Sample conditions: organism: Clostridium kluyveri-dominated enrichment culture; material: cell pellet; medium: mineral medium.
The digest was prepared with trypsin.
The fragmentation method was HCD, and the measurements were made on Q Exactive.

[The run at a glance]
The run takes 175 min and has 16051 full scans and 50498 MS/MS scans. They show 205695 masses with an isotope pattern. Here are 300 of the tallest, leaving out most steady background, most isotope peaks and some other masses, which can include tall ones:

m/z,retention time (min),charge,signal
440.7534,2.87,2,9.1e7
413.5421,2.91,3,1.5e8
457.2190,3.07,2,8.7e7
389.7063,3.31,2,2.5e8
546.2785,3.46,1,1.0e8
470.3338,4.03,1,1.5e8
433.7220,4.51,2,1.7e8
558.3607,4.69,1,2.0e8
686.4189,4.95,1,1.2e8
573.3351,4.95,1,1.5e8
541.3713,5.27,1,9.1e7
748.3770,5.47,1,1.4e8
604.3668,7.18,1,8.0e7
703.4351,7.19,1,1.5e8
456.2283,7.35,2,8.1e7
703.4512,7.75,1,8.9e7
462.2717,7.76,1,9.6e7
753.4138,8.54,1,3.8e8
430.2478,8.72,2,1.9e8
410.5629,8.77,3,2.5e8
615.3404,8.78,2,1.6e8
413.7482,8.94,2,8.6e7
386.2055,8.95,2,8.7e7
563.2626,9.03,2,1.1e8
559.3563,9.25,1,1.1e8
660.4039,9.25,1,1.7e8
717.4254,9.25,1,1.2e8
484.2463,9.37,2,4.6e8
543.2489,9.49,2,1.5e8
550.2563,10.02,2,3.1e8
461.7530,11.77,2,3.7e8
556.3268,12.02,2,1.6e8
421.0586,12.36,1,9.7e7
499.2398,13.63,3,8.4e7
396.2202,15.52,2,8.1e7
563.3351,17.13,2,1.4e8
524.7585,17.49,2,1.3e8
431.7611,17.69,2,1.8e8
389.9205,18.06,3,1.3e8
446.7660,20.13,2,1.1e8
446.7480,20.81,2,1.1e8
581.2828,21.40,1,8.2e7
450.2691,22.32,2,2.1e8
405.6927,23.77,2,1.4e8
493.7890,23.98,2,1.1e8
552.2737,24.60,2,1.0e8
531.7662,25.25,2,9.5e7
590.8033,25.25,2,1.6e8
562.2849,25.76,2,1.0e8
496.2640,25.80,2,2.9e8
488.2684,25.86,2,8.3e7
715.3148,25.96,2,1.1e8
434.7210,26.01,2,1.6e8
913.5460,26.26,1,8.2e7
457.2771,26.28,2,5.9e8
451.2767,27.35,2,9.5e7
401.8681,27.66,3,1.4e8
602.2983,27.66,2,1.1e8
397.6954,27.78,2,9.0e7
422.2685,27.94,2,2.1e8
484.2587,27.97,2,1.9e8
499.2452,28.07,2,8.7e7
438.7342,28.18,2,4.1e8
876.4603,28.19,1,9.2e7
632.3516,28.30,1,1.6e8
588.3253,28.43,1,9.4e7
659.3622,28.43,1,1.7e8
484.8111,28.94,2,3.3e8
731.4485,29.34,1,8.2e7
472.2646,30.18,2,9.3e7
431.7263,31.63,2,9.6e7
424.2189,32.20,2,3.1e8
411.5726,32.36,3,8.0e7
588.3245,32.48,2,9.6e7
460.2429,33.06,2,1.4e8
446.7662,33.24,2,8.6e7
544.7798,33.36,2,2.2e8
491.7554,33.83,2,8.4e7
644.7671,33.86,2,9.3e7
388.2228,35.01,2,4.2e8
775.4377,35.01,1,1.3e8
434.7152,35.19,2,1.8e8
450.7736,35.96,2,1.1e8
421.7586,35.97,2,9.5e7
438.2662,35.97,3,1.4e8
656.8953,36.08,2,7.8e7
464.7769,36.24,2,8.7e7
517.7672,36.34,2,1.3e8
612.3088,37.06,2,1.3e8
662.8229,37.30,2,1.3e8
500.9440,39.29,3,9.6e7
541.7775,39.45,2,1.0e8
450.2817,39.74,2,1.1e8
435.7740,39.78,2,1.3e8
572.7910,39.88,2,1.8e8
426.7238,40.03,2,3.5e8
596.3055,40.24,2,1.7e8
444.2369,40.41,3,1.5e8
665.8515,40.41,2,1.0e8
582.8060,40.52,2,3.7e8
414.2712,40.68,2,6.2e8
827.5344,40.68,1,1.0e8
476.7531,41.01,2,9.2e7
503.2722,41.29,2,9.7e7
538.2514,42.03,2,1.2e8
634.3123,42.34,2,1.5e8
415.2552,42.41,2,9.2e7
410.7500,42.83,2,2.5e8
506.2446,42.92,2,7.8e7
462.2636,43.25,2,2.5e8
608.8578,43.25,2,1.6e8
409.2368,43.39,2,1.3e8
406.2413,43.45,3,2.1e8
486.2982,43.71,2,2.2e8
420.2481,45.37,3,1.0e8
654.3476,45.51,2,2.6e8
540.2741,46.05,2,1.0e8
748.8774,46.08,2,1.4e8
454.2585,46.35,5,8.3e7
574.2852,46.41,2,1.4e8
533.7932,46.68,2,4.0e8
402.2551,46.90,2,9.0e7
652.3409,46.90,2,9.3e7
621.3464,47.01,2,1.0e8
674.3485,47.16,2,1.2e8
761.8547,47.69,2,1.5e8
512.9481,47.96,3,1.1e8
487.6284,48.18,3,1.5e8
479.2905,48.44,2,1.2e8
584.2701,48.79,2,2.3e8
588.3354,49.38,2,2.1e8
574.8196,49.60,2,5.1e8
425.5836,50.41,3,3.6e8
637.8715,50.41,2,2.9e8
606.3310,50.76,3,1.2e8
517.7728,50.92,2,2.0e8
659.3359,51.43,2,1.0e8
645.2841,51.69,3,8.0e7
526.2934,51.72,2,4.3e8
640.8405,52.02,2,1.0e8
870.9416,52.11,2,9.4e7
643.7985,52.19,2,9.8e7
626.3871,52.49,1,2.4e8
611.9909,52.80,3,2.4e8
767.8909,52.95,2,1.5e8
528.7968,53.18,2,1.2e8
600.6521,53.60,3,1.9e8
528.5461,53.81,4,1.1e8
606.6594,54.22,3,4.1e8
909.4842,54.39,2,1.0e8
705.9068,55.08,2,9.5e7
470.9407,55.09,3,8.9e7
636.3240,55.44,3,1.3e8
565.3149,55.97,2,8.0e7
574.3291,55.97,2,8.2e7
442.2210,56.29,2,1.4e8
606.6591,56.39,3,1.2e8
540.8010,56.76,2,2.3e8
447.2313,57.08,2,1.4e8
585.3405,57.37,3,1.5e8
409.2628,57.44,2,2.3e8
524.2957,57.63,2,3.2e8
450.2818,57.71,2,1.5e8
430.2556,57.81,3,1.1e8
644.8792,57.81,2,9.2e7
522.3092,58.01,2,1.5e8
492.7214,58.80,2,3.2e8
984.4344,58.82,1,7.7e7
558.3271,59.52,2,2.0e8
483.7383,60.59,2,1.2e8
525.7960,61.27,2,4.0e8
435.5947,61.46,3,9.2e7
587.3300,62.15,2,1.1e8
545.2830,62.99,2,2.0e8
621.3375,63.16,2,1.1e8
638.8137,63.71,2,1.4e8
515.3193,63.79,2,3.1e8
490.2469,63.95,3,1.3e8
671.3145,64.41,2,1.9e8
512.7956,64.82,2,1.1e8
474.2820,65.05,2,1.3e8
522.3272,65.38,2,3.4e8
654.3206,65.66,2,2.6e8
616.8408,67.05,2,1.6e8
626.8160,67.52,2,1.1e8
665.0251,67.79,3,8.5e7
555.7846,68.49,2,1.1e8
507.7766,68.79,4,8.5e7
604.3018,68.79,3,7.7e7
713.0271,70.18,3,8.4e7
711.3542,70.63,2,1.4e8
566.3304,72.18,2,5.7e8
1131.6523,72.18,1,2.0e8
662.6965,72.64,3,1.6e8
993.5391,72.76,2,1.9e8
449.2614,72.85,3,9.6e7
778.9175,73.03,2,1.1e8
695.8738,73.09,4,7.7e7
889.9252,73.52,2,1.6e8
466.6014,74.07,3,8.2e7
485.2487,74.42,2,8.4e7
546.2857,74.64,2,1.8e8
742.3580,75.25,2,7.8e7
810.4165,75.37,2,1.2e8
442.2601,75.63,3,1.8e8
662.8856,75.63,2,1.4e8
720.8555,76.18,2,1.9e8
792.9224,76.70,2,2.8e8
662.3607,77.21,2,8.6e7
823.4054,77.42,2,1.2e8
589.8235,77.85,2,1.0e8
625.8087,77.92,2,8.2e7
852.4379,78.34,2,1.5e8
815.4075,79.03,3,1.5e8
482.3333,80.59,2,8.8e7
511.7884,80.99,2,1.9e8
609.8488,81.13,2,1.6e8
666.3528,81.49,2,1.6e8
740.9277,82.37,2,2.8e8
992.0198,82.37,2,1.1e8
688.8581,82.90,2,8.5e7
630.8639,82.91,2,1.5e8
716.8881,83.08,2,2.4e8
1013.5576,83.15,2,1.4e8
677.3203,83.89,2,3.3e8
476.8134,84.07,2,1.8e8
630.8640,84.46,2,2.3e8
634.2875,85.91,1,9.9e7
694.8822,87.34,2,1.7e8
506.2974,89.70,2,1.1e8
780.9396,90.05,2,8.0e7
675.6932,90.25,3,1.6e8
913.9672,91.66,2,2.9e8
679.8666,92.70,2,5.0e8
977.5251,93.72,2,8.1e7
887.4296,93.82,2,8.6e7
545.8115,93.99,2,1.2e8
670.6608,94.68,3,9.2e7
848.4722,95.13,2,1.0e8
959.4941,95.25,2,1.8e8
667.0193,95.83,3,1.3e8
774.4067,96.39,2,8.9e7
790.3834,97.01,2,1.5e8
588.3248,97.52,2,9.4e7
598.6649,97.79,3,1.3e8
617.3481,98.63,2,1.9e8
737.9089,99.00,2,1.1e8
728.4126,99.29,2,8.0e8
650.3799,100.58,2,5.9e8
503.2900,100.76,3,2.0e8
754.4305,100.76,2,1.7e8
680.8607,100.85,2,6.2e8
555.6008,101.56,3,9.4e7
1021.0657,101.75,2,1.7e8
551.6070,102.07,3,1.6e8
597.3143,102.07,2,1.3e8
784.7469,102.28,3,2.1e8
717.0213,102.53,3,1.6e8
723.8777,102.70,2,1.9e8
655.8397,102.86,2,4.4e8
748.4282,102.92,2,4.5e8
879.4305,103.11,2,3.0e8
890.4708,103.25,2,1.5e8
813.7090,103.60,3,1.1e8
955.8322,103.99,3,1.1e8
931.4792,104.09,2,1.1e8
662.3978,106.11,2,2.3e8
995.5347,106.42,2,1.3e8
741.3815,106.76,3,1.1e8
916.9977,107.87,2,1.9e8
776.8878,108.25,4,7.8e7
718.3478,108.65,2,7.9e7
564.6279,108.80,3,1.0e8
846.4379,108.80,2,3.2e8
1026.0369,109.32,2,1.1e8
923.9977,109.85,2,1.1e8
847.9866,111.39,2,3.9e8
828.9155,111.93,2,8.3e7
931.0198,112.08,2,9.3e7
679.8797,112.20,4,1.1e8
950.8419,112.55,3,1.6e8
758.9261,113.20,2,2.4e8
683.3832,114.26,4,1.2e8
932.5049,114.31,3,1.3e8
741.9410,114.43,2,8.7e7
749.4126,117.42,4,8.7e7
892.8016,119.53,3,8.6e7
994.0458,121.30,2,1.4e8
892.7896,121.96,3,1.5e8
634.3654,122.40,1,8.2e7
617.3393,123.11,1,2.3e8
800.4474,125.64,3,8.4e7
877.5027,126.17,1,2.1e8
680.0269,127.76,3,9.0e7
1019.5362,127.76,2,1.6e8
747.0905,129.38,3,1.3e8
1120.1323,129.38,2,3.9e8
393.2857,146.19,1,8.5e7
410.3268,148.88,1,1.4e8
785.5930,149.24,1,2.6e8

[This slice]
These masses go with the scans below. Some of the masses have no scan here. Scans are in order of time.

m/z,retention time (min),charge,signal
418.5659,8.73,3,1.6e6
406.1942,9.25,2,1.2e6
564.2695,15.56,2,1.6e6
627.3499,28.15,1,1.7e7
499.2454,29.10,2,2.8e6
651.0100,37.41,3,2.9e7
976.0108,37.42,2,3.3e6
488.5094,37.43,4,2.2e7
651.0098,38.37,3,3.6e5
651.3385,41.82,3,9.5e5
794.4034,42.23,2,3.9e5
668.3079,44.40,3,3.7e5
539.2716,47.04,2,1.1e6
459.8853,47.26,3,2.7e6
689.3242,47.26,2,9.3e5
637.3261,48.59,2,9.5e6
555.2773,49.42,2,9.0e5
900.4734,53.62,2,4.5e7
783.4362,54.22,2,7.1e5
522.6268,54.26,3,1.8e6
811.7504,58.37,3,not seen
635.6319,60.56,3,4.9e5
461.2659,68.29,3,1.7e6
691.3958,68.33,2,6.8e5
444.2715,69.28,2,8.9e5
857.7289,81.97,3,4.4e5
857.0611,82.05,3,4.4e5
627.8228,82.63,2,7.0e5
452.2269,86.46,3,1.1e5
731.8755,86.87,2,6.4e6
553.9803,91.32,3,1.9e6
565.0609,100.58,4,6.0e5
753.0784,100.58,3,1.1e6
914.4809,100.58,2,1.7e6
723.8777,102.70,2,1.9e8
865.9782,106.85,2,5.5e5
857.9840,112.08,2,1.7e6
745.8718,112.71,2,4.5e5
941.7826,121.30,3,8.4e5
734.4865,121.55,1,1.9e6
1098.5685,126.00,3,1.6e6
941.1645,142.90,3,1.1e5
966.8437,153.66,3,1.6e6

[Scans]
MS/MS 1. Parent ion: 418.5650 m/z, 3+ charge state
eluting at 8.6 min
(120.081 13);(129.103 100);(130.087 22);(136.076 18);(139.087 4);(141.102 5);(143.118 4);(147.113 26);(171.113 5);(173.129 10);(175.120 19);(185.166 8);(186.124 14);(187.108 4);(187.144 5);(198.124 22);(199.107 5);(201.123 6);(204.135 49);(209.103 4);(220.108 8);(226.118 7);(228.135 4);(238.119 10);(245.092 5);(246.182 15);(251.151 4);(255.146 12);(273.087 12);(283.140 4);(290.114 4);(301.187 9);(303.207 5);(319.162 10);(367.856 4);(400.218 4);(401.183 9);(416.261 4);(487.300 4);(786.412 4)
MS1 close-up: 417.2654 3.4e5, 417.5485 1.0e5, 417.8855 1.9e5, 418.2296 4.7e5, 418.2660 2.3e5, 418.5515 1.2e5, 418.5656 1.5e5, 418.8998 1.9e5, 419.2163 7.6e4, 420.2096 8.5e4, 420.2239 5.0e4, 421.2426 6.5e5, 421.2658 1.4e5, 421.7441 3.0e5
Rank 1: KVLHTGEIGDGK (prob. 70%) / anything else (prob. 30%)
Peak labels: 129.103 = y1-18, 130.087 = y1-17, 147.113 = y1, 186.124 = y2-18, 187.108 = y2-17, 204.135 = y2, 319.162 = y3

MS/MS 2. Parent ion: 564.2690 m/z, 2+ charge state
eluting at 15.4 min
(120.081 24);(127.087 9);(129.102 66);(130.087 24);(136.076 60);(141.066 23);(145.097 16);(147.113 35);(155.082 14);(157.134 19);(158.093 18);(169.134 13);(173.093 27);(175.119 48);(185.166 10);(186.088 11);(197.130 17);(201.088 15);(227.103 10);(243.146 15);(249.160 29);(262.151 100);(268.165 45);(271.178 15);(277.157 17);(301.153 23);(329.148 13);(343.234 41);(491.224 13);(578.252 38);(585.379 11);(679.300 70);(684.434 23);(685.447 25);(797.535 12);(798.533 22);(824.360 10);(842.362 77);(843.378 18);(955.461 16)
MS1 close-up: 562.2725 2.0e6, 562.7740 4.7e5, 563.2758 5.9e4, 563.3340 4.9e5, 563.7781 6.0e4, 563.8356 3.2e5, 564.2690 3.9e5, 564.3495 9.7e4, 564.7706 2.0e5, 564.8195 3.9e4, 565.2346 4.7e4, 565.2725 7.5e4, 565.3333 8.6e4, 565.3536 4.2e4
Rank 1: ATIYTSGGDSR (prob. 99%)
Peak labels: 136.076 = imm(Y), 145.097 = a2, 155.082 = b2-18, 158.093 = y1-17, 173.093 = b2, 175.119 = y1, 249.160 = internal IY-28, 262.151 = y2, 268.165 = b3-18, 277.157 = internal IY, 491.224 = y5, 578.252 = y6, 679.300 = y7, 824.360 = y8-18, 842.362 = y8, 955.461 = y9

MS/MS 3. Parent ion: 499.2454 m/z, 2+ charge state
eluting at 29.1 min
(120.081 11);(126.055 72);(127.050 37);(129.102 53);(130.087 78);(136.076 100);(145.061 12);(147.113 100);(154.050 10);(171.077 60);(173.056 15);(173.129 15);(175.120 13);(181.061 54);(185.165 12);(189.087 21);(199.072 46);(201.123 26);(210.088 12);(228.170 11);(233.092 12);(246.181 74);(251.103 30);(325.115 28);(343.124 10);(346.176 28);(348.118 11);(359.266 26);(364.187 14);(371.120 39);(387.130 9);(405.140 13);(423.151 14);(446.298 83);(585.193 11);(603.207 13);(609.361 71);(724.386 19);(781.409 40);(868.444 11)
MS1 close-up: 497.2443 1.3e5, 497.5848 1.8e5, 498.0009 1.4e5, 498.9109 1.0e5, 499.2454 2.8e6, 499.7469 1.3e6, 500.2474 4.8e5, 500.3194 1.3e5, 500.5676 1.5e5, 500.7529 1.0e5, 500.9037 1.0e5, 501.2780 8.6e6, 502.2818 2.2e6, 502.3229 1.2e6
Rank 1: ESGDYSLVK (prob. 99%)
Peak labels: 127.050 = internal SG-18, 129.102 = y1-18, 130.087 = y1-17, 136.076 = imm(Y), 145.061 = internal SG, 147.113 = y1, 173.056 = internal GD, 173.129 = internal SL-28, 189.087 = a2, 199.072 = b2-18, 201.123 = internal SL, 228.170 = y2-18, 233.092 = internal YS-18, 246.181 = y2, 251.103 = internal YS, 346.176 = internal YSL-18, 359.266 = y3, 364.187 = internal YSL, 371.120 = b4-18, 423.151 = internal SGDY, 446.298 = y4, 609.361 = y5, 724.386 = y6, 781.409 = y7, 868.444 = y8

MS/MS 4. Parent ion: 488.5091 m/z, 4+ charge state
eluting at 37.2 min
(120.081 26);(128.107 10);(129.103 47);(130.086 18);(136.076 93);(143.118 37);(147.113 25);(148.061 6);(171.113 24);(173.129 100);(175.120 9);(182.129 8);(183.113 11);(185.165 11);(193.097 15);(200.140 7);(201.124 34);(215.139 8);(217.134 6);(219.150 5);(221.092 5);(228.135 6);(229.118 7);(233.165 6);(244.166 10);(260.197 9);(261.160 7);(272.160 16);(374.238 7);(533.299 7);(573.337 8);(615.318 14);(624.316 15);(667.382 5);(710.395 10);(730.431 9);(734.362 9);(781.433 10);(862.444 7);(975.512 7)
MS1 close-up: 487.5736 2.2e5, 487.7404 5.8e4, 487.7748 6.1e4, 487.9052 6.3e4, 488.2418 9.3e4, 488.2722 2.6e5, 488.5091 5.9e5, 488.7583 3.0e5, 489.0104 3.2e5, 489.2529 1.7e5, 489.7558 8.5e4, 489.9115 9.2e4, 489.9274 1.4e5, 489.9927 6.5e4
Rank 1: TVAVLGYGSQGHAHAQNLK (prob. 99%)
Peak labels: 129.103 = y1-18, 130.086 = y1-17, 136.076 = imm(Y), 143.118 = internal VA-28, 147.113 = y1, 171.113 = internal VA, 173.129 = a2, 183.113 = b2-18, 193.097 = internal GY-28, 200.140 = internal NL-28, 201.124 = b2, 221.092 = internal GY, 228.135 = internal NL, 244.166 = a3, 260.197 = y2, 272.160 = b3, 374.238 = y3, 573.337 = y5, 624.316 = y12^2, 710.395 = y6, 734.362 = y14^2, 781.433 = y7, 975.512 = y9

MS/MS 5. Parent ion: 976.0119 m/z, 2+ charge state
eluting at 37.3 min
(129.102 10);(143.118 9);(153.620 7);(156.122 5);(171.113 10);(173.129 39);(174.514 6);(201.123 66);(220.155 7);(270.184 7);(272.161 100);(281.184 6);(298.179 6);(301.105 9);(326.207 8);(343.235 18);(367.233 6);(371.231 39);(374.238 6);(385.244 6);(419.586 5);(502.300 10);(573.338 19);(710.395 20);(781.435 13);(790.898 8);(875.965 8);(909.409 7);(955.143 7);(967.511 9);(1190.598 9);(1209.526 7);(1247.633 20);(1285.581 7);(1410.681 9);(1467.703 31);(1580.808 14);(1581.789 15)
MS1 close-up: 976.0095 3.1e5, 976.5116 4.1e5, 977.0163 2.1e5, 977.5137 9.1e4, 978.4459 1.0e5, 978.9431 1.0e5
Same neutral mass as scan 4, in a different charge state and at about the same time. Shared peaks include scan 4's b2, b3, y3, y5, y6 and y7.
Rank 1: TVAVLGYGSQGHAHAQNLK (prob. 99%)
Peak labels: 129.102 = y1-18, 143.118 = internal VA-28, 171.113 = internal VA, 173.129 = a2, 201.123 = b2, 270.184 = internal VAV, 272.161 = b3, 343.235 = a4, 371.231 = b4, 374.238 = y3, 502.300 = y4, 573.338 = y5, 710.395 = y6, 781.435 = y7, 790.898 = y15^2, 875.965 = y17^2, 967.511 = p-17^2, 1190.598 = y11, 1247.633 = y12, 1410.681 = y13, 1467.703 = y14, 1580.808 = y15

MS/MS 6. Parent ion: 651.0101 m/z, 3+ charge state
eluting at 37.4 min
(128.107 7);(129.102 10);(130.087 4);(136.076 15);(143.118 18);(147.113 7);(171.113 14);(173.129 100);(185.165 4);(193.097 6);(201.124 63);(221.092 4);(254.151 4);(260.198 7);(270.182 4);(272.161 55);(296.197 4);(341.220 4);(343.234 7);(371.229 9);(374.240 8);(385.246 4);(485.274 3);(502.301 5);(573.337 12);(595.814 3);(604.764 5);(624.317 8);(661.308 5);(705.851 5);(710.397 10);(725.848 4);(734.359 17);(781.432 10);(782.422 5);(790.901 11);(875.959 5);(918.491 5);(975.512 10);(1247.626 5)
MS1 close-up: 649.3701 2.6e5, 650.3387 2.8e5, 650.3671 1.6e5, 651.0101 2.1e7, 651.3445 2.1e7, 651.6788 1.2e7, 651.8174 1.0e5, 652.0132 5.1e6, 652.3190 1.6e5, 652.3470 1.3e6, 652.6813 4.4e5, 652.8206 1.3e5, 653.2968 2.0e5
Same neutral mass as scan 5, at another charge and at about the same time. Shared peaks include scan 5's y3, y4, y5, y6, y7, y12, y15^2 and y17^2.
Rank 1: TVAVLGYGSQGHAHAQNLK (prob. 99%)
Peak labels: 129.102 = y1-18, 130.087 = y1-17, 136.076 = imm(Y), 143.118 = internal VA-28, 147.113 = y1, 171.113 = internal VA, 173.129 = a2, 193.097 = internal GY-28, 201.124 = b2, 221.092 = internal GY, 254.151 = b3-18, 260.198 = y2, 270.182 = internal VAV, 272.161 = b3, 341.220 = internal AVLG, 343.234 = a4, 371.229 = b4, 374.240 = y3, 485.274 = y4-17, 502.301 = y4, 573.337 = y5, 624.317 = y12^2, 705.851 = y13^2, 710.397 = y6, 725.848 = y14-17^2, 734.359 = y14^2, 781.432 = y7, 790.901 = y15^2, 875.959 = y17^2, 918.491 = y8, 975.512 = y9, 1247.626 = y12

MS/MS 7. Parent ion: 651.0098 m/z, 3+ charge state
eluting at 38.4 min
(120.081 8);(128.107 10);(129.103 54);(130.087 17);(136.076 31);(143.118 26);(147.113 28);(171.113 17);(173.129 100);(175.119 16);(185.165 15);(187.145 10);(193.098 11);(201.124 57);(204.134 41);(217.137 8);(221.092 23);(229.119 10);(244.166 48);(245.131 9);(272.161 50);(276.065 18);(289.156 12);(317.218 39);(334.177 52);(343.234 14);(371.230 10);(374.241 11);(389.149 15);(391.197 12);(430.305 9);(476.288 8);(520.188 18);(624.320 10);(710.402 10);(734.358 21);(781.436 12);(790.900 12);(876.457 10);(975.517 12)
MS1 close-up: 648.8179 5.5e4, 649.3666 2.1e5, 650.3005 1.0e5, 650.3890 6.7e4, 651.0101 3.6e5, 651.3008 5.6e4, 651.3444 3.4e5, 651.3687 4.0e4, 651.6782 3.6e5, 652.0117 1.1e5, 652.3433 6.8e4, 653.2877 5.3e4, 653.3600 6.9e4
Same neutral mass as scan 4, at another charge. Recurring here: that scan's b3, y1, y3, y6, y7, y9, y12^2 and y14^2.
Rank 1: TVAVLGYGSQGHAHAQNLK (prob. 99%)
Peak labels: 129.103 = y1-18, 130.087 = y1-17, 136.076 = imm(Y), 143.118 = internal VA-28, 147.113 = y1, 171.113 = internal VA, 173.129 = a2, 193.098 = internal GY-28, 201.124 = b2, 221.092 = internal GY, 244.166 = a3, 272.161 = b3, 334.177 = internal LGY, 343.234 = a4, 371.230 = b4, 374.241 = y3, 391.197 = internal LGYG, 624.320 = y12^2, 710.402 = y6, 734.358 = y14^2, 781.436 = y7, 790.900 = y15^2, 975.517 = y9

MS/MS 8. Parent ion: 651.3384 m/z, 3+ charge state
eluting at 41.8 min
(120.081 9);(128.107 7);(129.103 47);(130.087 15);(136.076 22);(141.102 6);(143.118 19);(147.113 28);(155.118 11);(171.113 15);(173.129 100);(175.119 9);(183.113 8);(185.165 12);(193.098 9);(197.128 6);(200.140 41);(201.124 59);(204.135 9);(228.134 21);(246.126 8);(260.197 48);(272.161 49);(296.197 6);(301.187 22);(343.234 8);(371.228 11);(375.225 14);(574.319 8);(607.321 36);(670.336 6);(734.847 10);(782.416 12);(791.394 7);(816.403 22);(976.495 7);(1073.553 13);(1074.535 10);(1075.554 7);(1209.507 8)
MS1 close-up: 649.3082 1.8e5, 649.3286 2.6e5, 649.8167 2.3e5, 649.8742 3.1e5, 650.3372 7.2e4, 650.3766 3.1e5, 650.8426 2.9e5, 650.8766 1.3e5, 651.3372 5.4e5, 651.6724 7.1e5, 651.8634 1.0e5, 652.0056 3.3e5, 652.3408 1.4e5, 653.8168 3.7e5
Compared with scan 5, the neutral mass is about 0.98 Da heavier. Shared peaks include that scan's b2, b3 and b4. Shifted by that mass, divided by the ion's charge: that scan's y3 to 375.225, y5 to 574.319, y7 to 782.416, y15^2 to 791.394.
Rank 1: TVAVLGYGSQGHAHAQN[Deamidated]LK (prob. 99%)
Peak labels: 129.103 = y1-18, 130.087 = y1-17, 136.076 = imm(Y), 143.118 = internal VA-28, 147.113 = y1, 171.113 = internal VA, 173.129 = a2, 183.113 = b2-18, 201.124 = b2, 260.197 = y2, 272.161 = b3, 343.234 = a4, 371.228 = b4, 375.225 = y3, 574.319 = y5, 734.847 = y14^2, 782.416 = y7, 791.394 = y15^2

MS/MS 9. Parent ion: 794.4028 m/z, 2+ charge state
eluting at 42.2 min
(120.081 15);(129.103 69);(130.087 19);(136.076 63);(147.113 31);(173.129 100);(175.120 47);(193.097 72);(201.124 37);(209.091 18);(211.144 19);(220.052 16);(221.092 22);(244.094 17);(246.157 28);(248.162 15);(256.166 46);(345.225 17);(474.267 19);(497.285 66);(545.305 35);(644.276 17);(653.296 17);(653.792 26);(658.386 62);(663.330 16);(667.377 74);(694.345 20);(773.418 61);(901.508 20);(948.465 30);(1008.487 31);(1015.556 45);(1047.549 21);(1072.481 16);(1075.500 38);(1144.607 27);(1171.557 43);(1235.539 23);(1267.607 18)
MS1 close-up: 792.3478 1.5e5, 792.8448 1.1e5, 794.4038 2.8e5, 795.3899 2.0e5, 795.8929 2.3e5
Rank 1: SLNEENKDLAEVAR (prob. 99%)
Peak labels: 173.129 = a2, 175.120 = y1, 201.124 = b2, 246.157 = y2, 345.225 = y3, 474.267 = y4, 545.305 = y5, 658.386 = y6, 694.345 = y12^2, 773.418 = y7, 901.508 = y8, 1015.556 = y9, 1144.607 = y10

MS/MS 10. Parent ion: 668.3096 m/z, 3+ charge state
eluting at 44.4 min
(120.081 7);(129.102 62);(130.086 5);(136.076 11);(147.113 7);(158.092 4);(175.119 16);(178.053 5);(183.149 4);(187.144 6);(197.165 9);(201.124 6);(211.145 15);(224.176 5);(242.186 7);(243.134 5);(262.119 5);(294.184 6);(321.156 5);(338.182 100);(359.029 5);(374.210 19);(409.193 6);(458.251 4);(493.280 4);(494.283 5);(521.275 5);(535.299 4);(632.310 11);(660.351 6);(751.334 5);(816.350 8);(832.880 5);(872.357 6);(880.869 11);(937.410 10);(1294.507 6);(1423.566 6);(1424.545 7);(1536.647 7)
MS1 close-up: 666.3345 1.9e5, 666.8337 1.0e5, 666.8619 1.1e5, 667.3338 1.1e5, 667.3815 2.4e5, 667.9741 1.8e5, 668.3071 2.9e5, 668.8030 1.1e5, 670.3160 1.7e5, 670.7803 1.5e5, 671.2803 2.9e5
Rank 1: KLEMGNNNESFREDYR selected as M+1 (prob. 90%)
Peak labels: 120.081 = imm(F), 136.076 = imm(Y), 158.092 = y1-17, 175.119 = y1, 224.176 = b2-18, 242.186 = b2, 243.134 = internal LE, 321.156 = y2-17, 338.182 = y2, 816.350 = y13^2, 872.357 = y14-17^2, 880.869 = y14^2, 937.410 = y15^2

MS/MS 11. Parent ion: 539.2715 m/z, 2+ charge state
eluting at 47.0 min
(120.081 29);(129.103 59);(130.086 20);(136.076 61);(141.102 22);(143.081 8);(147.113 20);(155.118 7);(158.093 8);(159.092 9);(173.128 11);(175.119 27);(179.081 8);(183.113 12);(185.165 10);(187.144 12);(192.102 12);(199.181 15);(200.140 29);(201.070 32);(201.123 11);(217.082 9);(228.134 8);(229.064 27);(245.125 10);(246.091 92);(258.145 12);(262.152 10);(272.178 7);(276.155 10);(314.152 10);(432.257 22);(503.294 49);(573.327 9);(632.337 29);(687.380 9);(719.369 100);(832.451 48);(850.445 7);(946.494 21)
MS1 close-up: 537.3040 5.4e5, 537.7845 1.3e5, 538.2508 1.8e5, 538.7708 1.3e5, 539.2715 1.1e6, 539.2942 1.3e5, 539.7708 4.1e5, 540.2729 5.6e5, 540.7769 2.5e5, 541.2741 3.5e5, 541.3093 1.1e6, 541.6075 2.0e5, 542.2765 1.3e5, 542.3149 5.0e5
Rank 1: MNISEAGISR (prob. 99%)
Peak labels: 158.093 = y1-17, 173.128 = internal IS-28, 175.119 = y1, 183.113 = internal IS-18, 200.140 = internal NI-28, 201.123 = internal IS, 217.082 = internal SE, 228.134 = internal NI, 229.064 = b2-17, 245.125 = y2-17, 246.091 = b2, 258.145 = internal GIS, 262.152 = y2, 432.257 = y4, 503.294 = y5, 632.337 = y6, 719.369 = y7, 832.451 = y8, 946.494 = y9

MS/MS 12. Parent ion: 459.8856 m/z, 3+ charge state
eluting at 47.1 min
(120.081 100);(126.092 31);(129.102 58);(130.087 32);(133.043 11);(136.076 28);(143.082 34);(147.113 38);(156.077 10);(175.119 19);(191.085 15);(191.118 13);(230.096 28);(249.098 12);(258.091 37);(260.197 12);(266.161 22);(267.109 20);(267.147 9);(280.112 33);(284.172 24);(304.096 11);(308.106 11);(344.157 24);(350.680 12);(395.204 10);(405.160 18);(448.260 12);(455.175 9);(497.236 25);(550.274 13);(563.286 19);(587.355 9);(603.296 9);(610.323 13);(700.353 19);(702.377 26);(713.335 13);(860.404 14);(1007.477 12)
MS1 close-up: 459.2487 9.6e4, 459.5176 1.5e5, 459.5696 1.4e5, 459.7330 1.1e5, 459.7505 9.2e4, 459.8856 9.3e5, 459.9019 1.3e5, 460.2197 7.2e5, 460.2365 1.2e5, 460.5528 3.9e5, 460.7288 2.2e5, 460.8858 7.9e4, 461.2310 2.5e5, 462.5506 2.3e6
Rank 1: IPC[Carbamidomethyl]FFYHEHK (prob. 99%)
Peak labels: 120.081 = imm(F), 129.102 = y1-18, 130.087 = y1-17, 133.043 = imm(C(cam)), 136.076 = imm(Y), 147.113 = y1, 266.161 = y2-18, 267.147 = y2-17, 284.172 = y2, 395.204 = y3-18, 405.160 = internal PC[Carbamidomethyl]F, 455.175 = internal C[Carbamidomethyl]FF, 550.274 = y4, 713.335 = y5, 860.404 = y6, 1007.477 = y7

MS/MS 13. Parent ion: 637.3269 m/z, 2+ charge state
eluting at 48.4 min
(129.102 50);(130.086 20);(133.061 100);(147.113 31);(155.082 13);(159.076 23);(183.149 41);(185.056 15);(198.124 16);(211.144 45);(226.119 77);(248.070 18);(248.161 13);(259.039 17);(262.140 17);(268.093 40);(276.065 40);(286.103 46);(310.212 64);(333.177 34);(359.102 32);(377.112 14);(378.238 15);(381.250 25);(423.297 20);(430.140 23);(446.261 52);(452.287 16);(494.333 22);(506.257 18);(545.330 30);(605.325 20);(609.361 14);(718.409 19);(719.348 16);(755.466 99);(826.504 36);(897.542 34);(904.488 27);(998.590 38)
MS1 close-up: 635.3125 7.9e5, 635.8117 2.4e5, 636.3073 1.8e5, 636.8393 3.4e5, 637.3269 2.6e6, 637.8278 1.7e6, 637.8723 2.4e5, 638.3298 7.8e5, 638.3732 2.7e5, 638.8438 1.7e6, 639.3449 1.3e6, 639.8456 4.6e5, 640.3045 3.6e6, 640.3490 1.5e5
Rank 1: DC[Carbamidomethyl]TAAPIVIADK (prob. 99%)
Peak labels: 129.102 = y1-18, 130.086 = y1-17, 147.113 = y1, 183.149 = internal PI-28, 211.144 = internal PI, 248.070 = a2, 262.140 = y2, 276.065 = b2, 310.212 = internal PIV, 333.177 = y3, 359.102 = b3-18, 377.112 = b3, 378.238 = y7^2, 381.250 = internal APIV, 423.297 = internal PIVI, 430.140 = b4-18, 446.261 = y4, 494.333 = internal PIVIA, 545.330 = y5, 609.361 = internal PIVIAD, 755.466 = y7, 826.504 = y8, 897.542 = y9, 998.590 = y10

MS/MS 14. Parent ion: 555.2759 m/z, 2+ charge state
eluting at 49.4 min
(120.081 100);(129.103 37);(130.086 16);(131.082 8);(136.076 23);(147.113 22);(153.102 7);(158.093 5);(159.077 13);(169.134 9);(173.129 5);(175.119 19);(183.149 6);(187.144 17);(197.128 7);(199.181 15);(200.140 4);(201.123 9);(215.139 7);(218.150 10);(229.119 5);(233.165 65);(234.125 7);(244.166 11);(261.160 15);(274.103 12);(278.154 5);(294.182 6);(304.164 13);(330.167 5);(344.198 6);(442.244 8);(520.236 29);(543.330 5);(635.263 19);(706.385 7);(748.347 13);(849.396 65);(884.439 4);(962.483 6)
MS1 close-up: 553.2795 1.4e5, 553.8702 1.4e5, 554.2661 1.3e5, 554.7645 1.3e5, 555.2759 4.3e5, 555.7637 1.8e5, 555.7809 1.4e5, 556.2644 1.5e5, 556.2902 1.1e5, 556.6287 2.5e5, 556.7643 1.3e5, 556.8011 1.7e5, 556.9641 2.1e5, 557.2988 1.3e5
Rank 1: FITLDSEER (prob. 99%)
Peak labels: 120.081 = imm(F), 158.093 = y1-17, 175.119 = y1, 187.144 = internal IT-28, 197.128 = internal IT-18, 201.123 = internal LD-28, 215.139 = internal IT, 229.119 = internal LD, 233.165 = a2, 261.160 = b2, 304.164 = y2, 330.167 = internal TLD, 344.198 = b3-18, 520.236 = y4, 635.263 = y5, 748.347 = y6, 849.396 = y7, 962.483 = y8

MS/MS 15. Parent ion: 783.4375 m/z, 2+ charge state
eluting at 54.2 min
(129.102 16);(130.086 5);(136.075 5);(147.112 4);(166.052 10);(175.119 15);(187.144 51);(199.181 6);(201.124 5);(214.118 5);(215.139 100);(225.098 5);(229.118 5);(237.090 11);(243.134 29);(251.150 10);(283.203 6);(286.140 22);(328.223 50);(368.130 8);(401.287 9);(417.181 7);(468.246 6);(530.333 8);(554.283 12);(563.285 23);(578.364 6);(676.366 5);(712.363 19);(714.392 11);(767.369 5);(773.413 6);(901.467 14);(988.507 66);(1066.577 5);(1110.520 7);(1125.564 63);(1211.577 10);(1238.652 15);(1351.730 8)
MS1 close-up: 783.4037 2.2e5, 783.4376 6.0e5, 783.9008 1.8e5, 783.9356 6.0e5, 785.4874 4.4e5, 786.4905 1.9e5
Rank 1: TLIIHSQNEEIIR (prob. 99%)
Peak labels: 175.119 = y1, 187.144 = a2, 215.139 = b2, 225.098 = internal HS, 243.134 = internal EI, 251.150 = internal IH, 328.223 = b3, 401.287 = y3, 530.333 = y4, 554.283 = y9-18^2, 563.285 = y9^2, 578.364 = b5, 676.366 = y11^2, 773.413 = y6, 901.467 = y7, 988.507 = y8, 1125.564 = y9, 1238.652 = y10, 1351.730 = y11

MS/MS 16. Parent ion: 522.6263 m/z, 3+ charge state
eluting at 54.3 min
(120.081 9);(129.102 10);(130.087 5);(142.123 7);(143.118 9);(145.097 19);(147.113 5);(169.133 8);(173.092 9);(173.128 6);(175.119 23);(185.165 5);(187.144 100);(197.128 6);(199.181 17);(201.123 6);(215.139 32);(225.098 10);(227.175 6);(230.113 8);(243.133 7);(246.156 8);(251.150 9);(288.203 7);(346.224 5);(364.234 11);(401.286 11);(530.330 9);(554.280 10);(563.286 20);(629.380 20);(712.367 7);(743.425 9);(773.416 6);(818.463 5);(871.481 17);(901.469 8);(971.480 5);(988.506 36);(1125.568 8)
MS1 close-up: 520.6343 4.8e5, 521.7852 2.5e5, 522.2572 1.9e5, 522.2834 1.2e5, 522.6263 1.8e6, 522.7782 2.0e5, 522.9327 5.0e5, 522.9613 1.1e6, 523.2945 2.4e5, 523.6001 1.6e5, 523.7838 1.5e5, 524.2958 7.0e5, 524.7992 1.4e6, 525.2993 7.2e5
The same neutral mass as scan 15, in a different charge state and at about the same time. Recurring here: scan 15's y1, y3, y4, y6, y7, y8, y9 and y9^2.
Rank 1: TLIIHSQNEEIIR (prob. 99%)
Peak labels: 175.119 = y1, 187.144 = a2, 197.128 = b2-18, 199.181 = internal LI-28, 215.139 = b2, 225.098 = internal HS, 227.175 = internal LI, 243.133 = internal EI, 251.150 = internal IH, 288.203 = y2, 364.234 = internal IIH, 401.286 = y3, 530.330 = y4, 554.280 = y9-18^2, 563.286 = y9^2, 773.416 = y6, 901.469 = y7, 971.480 = y8-17, 988.506 = y8, 1125.568 = y9

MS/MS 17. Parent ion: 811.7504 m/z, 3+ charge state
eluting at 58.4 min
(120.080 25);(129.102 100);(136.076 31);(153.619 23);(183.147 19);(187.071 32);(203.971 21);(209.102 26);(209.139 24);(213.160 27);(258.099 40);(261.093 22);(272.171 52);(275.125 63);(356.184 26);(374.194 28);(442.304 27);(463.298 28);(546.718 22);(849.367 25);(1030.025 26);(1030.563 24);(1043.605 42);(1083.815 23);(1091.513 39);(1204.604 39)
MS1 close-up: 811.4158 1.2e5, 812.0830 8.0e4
Rank 1: HHVLIVGDNDKIEISHESFSR selected as M+1 (prob. 60%) / anything else (prob. 40%)
Peak labels: 120.080 = imm(F), 275.125 = b2, 356.184 = b3-18, 374.194 = b3, 1030.025 = y18^2, 1091.513 = y9, 1204.604 = y10

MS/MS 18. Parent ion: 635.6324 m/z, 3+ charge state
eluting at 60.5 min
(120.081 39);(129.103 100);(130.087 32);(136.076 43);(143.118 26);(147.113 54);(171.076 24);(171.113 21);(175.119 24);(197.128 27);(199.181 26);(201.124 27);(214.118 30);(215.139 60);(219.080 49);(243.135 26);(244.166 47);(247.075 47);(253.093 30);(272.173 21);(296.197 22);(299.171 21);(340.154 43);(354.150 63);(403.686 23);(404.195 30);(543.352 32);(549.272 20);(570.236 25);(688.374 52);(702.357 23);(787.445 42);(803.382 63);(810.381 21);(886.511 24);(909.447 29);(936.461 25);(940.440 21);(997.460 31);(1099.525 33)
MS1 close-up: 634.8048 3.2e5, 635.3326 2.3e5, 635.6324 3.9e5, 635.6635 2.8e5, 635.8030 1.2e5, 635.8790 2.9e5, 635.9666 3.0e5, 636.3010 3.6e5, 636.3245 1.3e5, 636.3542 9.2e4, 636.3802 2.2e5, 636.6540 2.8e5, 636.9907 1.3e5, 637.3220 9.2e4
Rank 1: HDVMSHVYAYGLQC[Carbamidomethyl]PK (prob. 99%)
Peak labels: 129.103 = y1-18, 130.087 = y1-17, 136.076 = imm(Y), 147.113 = y1, 244.166 = y2, 253.093 = b2, 299.171 = internal GLQ, 354.150 = b6^2, 403.686 = b7^2, 404.195 = y3, 570.236 = b5, 702.357 = y6, 936.461 = y8, 1099.525 = y9

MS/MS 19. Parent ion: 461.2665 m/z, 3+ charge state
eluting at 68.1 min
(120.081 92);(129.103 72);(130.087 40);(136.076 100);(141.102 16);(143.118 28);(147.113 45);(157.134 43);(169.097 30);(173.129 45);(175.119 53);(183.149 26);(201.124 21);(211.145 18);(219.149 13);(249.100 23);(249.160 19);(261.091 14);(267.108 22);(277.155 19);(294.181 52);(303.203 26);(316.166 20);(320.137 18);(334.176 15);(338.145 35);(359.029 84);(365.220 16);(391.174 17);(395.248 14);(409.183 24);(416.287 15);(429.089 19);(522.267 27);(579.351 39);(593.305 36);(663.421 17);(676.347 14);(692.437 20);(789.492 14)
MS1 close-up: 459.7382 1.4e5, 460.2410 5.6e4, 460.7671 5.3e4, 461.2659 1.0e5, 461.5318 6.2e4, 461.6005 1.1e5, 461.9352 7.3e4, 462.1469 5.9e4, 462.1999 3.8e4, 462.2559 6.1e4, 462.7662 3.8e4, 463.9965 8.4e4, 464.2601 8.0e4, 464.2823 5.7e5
Rank 1: EHAALAPLYLGVK (prob. 99%)
Peak labels: 129.103 = y1-18, 130.087 = y1-17, 136.076 = imm(Y), 141.102 = internal AP-28, 147.113 = y1, 169.097 = internal AP, 183.149 = internal PL-28, 211.145 = internal PL, 249.100 = b2-18, 249.160 = internal LY-28, 267.108 = b2, 277.155 = internal LY, 303.203 = y3, 320.137 = b3-18, 334.176 = internal YLG, 338.145 = b3, 391.174 = b4-18, 395.248 = y7^2, 409.183 = b4, 416.287 = y4, 522.267 = b5, 579.351 = y5, 593.305 = b6, 692.437 = y6, 789.492 = y7

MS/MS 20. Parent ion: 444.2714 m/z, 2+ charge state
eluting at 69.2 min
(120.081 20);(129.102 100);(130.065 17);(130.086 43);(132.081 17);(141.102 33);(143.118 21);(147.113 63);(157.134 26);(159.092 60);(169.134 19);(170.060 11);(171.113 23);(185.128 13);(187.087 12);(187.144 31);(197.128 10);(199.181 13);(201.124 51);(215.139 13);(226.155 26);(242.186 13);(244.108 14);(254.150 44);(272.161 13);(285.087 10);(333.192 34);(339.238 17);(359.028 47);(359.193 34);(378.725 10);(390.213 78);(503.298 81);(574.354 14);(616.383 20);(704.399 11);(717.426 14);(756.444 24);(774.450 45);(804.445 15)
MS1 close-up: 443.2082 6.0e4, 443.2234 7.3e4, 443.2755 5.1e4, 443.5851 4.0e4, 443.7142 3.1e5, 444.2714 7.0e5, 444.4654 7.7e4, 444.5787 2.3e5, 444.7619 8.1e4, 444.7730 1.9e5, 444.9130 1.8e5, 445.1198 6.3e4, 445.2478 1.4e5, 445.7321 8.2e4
Rank 1: LGTIIGWK (prob. 99%)
Peak labels: 129.102 = y1-18, 130.086 = y1-17, 143.118 = a2, 147.113 = y1, 159.092 = imm(W), 171.113 = b2, 187.144 = internal TI-28, 197.128 = internal TI-18, 215.139 = internal TI, 244.108 = internal GW, 254.150 = b3-18, 272.161 = b3, 333.192 = y2, 378.725 = y7-18^2, 390.213 = y3, 503.298 = y4, 616.383 = y5, 717.426 = y6, 756.444 = y7-18, 774.450 = y7

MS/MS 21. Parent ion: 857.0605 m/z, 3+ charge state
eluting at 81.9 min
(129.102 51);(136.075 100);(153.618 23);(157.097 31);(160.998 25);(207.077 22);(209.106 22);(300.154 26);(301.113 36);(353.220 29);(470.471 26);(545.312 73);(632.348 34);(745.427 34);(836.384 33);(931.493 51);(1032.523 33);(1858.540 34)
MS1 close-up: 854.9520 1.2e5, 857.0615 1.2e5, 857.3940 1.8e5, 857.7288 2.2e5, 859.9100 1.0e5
Rank 1: VGAQNMHYEESGAYTGEISPGMLK (prob. 90%)
Peak labels: 129.102 = a2, 136.075 = imm(Y), 157.097 = b2, 300.154 = internal GEI, 545.312 = y5, 632.348 = y6, 745.427 = y7, 931.493 = y9

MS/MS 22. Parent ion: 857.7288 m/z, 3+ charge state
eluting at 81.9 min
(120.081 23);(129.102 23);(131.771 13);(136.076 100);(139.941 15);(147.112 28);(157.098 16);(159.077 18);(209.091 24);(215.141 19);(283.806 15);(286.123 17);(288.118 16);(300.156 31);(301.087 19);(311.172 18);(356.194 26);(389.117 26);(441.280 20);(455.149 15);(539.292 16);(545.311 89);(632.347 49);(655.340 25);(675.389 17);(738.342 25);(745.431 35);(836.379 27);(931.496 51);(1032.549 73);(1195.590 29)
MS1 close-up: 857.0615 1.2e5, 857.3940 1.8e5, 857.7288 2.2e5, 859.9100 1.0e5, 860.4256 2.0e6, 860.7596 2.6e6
Rank 1: VGAQNMHYEESGAYTGEISPGMLK selected as M+2 (prob. 90%)
Peak labels: 129.102 = a2, 136.076 = imm(Y), 147.112 = y1, 157.098 = b2, 159.077 = internal TG, 286.123 = internal PGM, 288.118 = internal TGE, 300.156 = internal GEI, 356.194 = b4, 545.311 = y5, 632.347 = y6, 738.342 = b7, 745.431 = y7, 931.496 = y9, 1032.549 = y10, 1195.590 = y11

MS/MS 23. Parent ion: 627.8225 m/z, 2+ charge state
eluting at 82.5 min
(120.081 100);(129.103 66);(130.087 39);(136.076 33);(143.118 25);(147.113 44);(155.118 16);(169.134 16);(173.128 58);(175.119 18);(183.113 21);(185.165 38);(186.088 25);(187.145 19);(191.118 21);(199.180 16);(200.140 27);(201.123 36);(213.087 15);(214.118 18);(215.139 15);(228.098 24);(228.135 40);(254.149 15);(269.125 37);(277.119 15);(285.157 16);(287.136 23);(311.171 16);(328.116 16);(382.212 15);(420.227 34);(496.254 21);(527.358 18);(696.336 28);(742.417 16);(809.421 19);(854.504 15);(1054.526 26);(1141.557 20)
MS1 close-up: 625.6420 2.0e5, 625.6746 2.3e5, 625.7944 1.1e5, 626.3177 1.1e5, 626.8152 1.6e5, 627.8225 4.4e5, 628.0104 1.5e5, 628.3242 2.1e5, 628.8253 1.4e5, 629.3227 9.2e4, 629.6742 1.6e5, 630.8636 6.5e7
Rank 1: ISSSALFEMAAK (prob. 99%)
Peak labels: 120.081 = imm(F), 129.103 = y1-18, 130.087 = y1-17, 147.113 = y1, 173.128 = a2, 183.113 = b2-18, 200.140 = y2-18, 201.123 = b2, 420.227 = y4, 696.336 = y6, 809.421 = y7, 1054.526 = y10, 1141.557 = y11

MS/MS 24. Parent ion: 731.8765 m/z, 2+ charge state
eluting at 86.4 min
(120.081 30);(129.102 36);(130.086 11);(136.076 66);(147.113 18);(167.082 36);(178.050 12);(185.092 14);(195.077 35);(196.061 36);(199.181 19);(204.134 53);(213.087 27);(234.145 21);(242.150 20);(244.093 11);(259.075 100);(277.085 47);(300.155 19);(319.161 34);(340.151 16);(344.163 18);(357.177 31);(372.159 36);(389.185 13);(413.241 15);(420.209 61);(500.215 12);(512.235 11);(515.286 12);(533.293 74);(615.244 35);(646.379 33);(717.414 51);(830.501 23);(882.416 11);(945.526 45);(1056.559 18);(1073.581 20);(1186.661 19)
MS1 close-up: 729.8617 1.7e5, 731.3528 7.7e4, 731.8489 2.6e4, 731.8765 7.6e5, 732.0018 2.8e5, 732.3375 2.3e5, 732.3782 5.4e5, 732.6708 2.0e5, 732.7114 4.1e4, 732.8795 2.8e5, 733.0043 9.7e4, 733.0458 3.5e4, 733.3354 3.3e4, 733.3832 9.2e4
Rank 1: EM[Oxidation]LQDIAILTDGK (prob. 99%)
Peak labels: 129.102 = y1-18, 130.086 = y1-17, 147.113 = y1, 204.134 = y2, 213.087 = b2-64, 242.150 = internal LQ, 244.093 = internal QD, 259.075 = b2-18, 277.085 = b2, 300.155 = internal DIA, 319.161 = y3, 357.177 = internal LQD, 372.159 = b3-18, 389.185 = internal M[Oxidation]LQ, 413.241 = internal DIAI, 420.209 = y4, 500.215 = b4-18, 515.286 = y5-18, 533.293 = y5, 615.244 = b5-18, 646.379 = y6, 717.414 = y7, 830.501 = y8, 945.526 = y9, 1056.559 = y10-17, 1073.581 = y10, 1186.661 = y11

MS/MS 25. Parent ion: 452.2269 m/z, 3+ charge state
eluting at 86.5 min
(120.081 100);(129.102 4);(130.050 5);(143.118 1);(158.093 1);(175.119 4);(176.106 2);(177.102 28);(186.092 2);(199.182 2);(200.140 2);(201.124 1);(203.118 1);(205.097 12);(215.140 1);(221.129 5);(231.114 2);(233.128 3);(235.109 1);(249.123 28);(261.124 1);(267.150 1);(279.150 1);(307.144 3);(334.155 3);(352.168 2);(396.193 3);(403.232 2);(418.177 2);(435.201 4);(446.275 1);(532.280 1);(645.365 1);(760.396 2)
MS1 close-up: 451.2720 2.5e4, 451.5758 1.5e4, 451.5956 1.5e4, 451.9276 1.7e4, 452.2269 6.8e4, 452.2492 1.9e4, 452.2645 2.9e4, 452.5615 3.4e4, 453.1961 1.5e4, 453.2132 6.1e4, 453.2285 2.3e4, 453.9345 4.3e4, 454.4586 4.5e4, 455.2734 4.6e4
Rank 1: GFDFKDIEIDR (prob. 85%) / anything else (prob. 15%)
Peak labels: 120.081 = imm(F), 158.093 = y1-17, 175.119 = y1, 177.102 = a2, 205.097 = b2, 403.232 = y3, 532.280 = y4, 645.365 = y5, 760.396 = y6

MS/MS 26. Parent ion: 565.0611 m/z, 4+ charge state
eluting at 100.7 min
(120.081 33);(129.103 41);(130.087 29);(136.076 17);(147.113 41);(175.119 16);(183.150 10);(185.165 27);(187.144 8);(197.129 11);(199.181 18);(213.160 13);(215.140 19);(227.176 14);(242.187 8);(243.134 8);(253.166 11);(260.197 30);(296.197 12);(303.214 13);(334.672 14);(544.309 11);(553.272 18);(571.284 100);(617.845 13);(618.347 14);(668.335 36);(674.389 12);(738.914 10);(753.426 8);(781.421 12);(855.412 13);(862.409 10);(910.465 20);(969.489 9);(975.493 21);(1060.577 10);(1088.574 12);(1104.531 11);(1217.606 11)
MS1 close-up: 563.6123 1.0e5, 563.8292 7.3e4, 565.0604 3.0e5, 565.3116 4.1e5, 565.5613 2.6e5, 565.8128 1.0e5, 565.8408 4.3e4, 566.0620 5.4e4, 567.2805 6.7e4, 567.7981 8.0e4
Rank 1: IREGDPLEIFTDREGGVILK (prob. 90%)
Peak labels: 120.081 = imm(F), 129.103 = y1-18, 130.087 = y1-17, 147.113 = y1, 185.165 = internal VI-28, 187.144 = y3^2, 199.181 = internal IL-28, 213.160 = internal VI, 215.140 = internal LE-28, 227.176 = internal IL, 242.187 = y2-18, 243.134 = internal LE, 253.166 = b2-17, 260.197 = y2, 334.672 = b6^2, 544.309 = y10^2, 553.272 = b5-18, 571.284 = b5, 617.845 = y11^2, 618.347 = y11^2+i, 668.335 = b6, 674.389 = y12^2, 738.914 = y13^2, 753.426 = a7, 781.421 = b7, 910.465 = b8

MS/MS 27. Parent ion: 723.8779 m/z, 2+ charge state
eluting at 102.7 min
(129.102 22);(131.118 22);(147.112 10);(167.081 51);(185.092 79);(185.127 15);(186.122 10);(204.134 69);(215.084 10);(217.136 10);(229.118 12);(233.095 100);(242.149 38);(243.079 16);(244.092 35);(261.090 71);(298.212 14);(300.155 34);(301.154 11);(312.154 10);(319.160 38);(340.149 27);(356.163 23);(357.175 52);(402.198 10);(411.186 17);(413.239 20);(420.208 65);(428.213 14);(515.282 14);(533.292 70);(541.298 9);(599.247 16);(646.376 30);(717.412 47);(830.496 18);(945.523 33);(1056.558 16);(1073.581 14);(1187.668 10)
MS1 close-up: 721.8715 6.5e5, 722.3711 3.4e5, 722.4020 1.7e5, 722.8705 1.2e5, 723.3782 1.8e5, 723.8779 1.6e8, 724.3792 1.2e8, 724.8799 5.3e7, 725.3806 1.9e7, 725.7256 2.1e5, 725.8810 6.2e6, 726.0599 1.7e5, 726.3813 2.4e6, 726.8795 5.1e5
Against scan 24, this peptide measures about 16.00 Da lighter. Recurring here: scan 24's y3, y4, y5, y6, y7, y8, y9 and y10. Moved by the same mass: scan 24's b2 to 261.090.
Rank 1: EMLQDIAILTDGK (prob. 99%)
Peak labels: 129.102 = y1-18, 147.112 = y1, 185.127 = internal IA, 186.122 = y2-18, 204.134 = y2, 229.118 = internal DI, 233.095 = a2, 242.149 = internal LQ, 243.079 = b2-18, 244.092 = internal QD, 261.090 = b2, 298.212 = internal IAI, 300.155 = internal DIA, 319.160 = y3, 356.163 = b3-18, 357.175 = internal LQD, 402.198 = y4-18, 413.239 = internal DIAI, 420.208 = y4, 428.213 = internal QDIA, 515.282 = y5-18, 533.292 = y5, 599.247 = b5-18, 646.376 = y6, 717.412 = y7, 830.496 = y8, 945.523 = y9, 1056.558 = y10-17, 1073.581 = y10

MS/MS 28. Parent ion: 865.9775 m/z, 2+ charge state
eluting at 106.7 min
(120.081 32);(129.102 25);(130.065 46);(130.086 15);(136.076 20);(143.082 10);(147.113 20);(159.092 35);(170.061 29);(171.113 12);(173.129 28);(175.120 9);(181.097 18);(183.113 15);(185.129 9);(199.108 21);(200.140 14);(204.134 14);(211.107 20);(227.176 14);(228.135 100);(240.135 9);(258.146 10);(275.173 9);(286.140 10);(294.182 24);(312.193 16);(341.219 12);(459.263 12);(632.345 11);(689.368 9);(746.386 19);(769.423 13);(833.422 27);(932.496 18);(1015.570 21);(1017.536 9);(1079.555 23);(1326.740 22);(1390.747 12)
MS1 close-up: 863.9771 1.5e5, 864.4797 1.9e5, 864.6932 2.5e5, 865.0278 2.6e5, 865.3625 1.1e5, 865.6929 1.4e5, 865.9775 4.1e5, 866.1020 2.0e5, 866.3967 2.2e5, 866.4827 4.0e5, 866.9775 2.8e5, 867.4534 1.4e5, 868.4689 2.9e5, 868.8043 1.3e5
Rank 1: LNIPTIFVSGGPM[Oxidation]LAGK (prob. 99%)
Peak labels: 120.081 = imm(F), 129.102 = y1-18, 130.086 = y1-17, 147.113 = y1, 171.113 = internal PT-28, 181.097 = internal PT-18, 185.129 = internal LA, 199.108 = internal PT, 200.140 = a2, 204.134 = y2, 211.107 = b2-17, 228.135 = b2, 258.146 = y3-17, 275.173 = y3, 294.182 = internal IPT-18, 312.193 = internal IPT, 341.219 = b3, 459.263 = internal PTIF, 632.345 = y6, 689.368 = y7, 746.386 = y8, 769.423 = y9-64, 833.422 = y9, 932.496 = y10, 1079.555 = y11, 1326.740 = y14-64, 1390.747 = y14

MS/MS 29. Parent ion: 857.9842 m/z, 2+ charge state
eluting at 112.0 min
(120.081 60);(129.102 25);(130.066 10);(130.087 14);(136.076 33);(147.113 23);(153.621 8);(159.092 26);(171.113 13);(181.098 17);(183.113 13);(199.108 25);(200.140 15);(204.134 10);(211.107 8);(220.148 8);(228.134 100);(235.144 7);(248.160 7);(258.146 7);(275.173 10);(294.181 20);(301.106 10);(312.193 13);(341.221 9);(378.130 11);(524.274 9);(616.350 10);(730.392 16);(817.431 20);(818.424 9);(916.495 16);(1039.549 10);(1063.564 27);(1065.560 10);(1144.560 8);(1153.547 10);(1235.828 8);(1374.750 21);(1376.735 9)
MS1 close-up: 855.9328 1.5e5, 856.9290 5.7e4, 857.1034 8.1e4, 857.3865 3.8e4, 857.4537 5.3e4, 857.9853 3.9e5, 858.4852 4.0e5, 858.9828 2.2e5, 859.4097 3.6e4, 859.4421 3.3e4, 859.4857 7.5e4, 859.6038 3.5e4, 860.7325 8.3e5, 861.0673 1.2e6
Relative to scan 28, this peptide measures about 15.99 Da lighter. Recurring here: that scan's b2, b3, y1, y2 and y3. Shifted by that mass: scan 28's y6 to 616.350, y8 to 730.392, y9 to 817.431, y10 to 916.495, y11 to 1063.564.
Rank 1: LNIPTIFVSGGPMLAGK (prob. 99%)
Peak labels: 120.081 = imm(F), 129.102 = y1-18, 130.087 = y1-17, 147.113 = y1, 171.113 = internal PT-28, 181.098 = internal PT-18, 199.108 = internal PT, 200.140 = a2, 204.134 = y2, 211.107 = b2-17, 228.134 = b2, 258.146 = y3-17, 275.173 = y3, 294.181 = internal IPT-18, 312.193 = internal IPT, 341.221 = b3, 616.350 = y6, 730.392 = y8, 817.431 = y9, 916.495 = y10, 1063.564 = y11, 1374.750 = y14

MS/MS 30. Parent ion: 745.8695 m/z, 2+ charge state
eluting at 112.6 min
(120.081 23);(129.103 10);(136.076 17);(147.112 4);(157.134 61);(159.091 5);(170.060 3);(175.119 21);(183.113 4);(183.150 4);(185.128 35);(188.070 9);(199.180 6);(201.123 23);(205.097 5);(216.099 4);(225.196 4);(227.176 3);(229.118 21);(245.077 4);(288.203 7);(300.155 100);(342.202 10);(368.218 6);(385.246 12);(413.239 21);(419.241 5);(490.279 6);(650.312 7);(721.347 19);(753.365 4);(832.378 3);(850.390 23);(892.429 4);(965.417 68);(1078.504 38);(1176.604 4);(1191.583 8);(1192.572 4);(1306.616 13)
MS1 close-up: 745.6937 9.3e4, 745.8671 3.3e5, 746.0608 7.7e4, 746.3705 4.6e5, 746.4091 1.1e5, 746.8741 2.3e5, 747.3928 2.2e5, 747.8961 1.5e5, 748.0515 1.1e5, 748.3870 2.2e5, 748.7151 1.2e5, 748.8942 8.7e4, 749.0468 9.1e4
Rank 1: AIDLIDEAC[Carbamidomethyl]AMIR (prob. 99%)
Peak labels: 157.134 = a2, 175.119 = y1, 185.128 = b2, 199.180 = internal LI-28, 201.123 = internal ID-28, 227.176 = internal LI, 229.118 = internal ID, 245.077 = internal DE, 288.203 = y2, 300.155 = b3, 342.202 = internal IDL, 385.246 = a4, 413.239 = b4, 419.241 = y3, 490.279 = y4, 650.312 = y5, 721.347 = y6, 832.378 = y7-18, 850.390 = y7, 965.417 = y8, 1078.504 = y9, 1191.583 = y10, 1306.616 = y11

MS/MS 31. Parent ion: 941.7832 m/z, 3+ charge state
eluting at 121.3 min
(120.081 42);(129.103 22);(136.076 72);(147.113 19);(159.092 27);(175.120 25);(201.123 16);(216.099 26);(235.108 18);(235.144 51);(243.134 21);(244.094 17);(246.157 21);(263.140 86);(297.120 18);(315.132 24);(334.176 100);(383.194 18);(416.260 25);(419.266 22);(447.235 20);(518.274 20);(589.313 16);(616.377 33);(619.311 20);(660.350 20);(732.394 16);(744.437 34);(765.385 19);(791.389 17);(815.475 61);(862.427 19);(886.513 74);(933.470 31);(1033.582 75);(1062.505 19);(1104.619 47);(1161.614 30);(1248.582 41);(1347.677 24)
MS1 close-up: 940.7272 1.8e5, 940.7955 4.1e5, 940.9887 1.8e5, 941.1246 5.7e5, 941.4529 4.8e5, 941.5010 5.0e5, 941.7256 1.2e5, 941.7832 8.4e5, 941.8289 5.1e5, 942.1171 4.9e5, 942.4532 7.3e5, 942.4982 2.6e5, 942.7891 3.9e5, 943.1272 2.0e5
Rank 1: VYAILGDGELEEGEVWEAAMAAAHYK selected as M+1 (prob. 99%)
Peak labels: 129.103 = y1-18, 136.076 = imm(Y), 147.113 = y1, 159.092 = imm(W), 235.108 = internal YA, 235.144 = a2, 243.134 = internal EL, 263.140 = b2, 334.176 = b3, 447.235 = y3, 518.274 = y4, 589.313 = y5, 660.350 = y6, 732.394 = b7, 791.389 = y7, 862.427 = y8, 933.470 = y9, 1062.505 = y10, 1248.582 = y11

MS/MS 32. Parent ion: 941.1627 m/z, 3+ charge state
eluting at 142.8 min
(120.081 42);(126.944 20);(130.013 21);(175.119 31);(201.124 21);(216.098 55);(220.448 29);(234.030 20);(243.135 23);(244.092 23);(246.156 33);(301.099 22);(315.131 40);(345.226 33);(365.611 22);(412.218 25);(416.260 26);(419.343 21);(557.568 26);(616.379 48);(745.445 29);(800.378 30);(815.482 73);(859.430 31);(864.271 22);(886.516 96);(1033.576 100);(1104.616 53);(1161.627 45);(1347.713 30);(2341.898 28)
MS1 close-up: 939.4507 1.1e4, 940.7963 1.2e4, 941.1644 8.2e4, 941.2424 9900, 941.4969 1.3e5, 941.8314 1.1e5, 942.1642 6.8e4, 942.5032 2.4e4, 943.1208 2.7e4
Rank 1: TNLTIKDFDLIEANEAFAAQSIAVAR (prob. 90%)
Peak labels: 120.081 = imm(F), 175.119 = y1, 201.124 = internal SI, 216.098 = b2, 243.135 = internal IE, 244.092 = internal NE, 246.156 = y2, 315.131 = internal EAN, 345.226 = y3, 412.218 = b4-18, 416.260 = y4, 616.379 = y6, 815.482 = y8, 859.430 = b15^2, 886.516 = y9, 1033.576 = y10, 1104.616 = y11, 1161.627 = b10, 1347.713 = y13

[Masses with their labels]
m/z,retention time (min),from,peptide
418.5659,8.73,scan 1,KVLHTGEIGDGK (uncertain)
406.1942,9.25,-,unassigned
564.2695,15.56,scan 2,ATIYTSGGDSR
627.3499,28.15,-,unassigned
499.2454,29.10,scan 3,ESGDYSLVK
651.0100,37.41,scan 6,TVAVLGYGSQGHAHAQNLK
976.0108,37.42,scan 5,TVAVLGYGSQGHAHAQNLK
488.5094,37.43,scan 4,TVAVLGYGSQGHAHAQNLK
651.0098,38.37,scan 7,TVAVLGYGSQGHAHAQNLK
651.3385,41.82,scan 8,TVAVLGYGSQGHAHAQN[Deamidated]LK
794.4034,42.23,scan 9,SLNEENKDLAEVAR
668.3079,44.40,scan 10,KLEMGNNNESFREDYR selected as M+1
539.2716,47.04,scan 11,MNISEAGISR
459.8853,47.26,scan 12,IPC[Carbamidomethyl]FFYHEHK
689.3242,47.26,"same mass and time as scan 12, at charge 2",IPC[Carbamidomethyl]FFYHEHK
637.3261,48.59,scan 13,DC[Carbamidomethyl]TAAPIVIADK
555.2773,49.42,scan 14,FITLDSEER
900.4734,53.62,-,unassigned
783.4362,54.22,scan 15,TLIIHSQNEEIIR
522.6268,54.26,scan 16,TLIIHSQNEEIIR
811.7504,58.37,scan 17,HHVLIVGDNDKIEISHESFSR selected as M+1 (uncertain)
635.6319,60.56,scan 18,HDVMSHVYAYGLQC[Carbamidomethyl]PK
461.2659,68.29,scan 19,EHAALAPLYLGVK
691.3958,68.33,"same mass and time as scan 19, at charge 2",EHAALAPLYLGVK
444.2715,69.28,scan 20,LGTIIGWK
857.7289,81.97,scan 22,VGAQNMHYEESGAYTGEISPGMLK selected as M+2
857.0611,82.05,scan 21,VGAQNMHYEESGAYTGEISPGMLK
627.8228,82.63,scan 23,ISSSALFEMAAK
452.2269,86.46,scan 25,GFDFKDIEIDR
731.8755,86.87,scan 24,EM[Oxidation]LQDIAILTDGK
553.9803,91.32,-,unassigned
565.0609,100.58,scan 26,IREGDPLEIFTDREGGVILK
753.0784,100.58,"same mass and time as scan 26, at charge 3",IREGDPLEIFTDREGGVILK
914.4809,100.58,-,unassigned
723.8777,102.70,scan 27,EMLQDIAILTDGK
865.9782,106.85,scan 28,LNIPTIFVSGGPM[Oxidation]LAGK
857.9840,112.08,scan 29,LNIPTIFVSGGPMLAGK
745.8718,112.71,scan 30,AIDLIDEAC[Carbamidomethyl]AMIR
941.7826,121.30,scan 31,VYAILGDGELEEGEVWEAAMAAAHYK selected as M+1
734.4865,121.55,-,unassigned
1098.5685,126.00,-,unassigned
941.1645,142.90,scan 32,TNLTIKDFDLIEANEAFAAQSIAVAR
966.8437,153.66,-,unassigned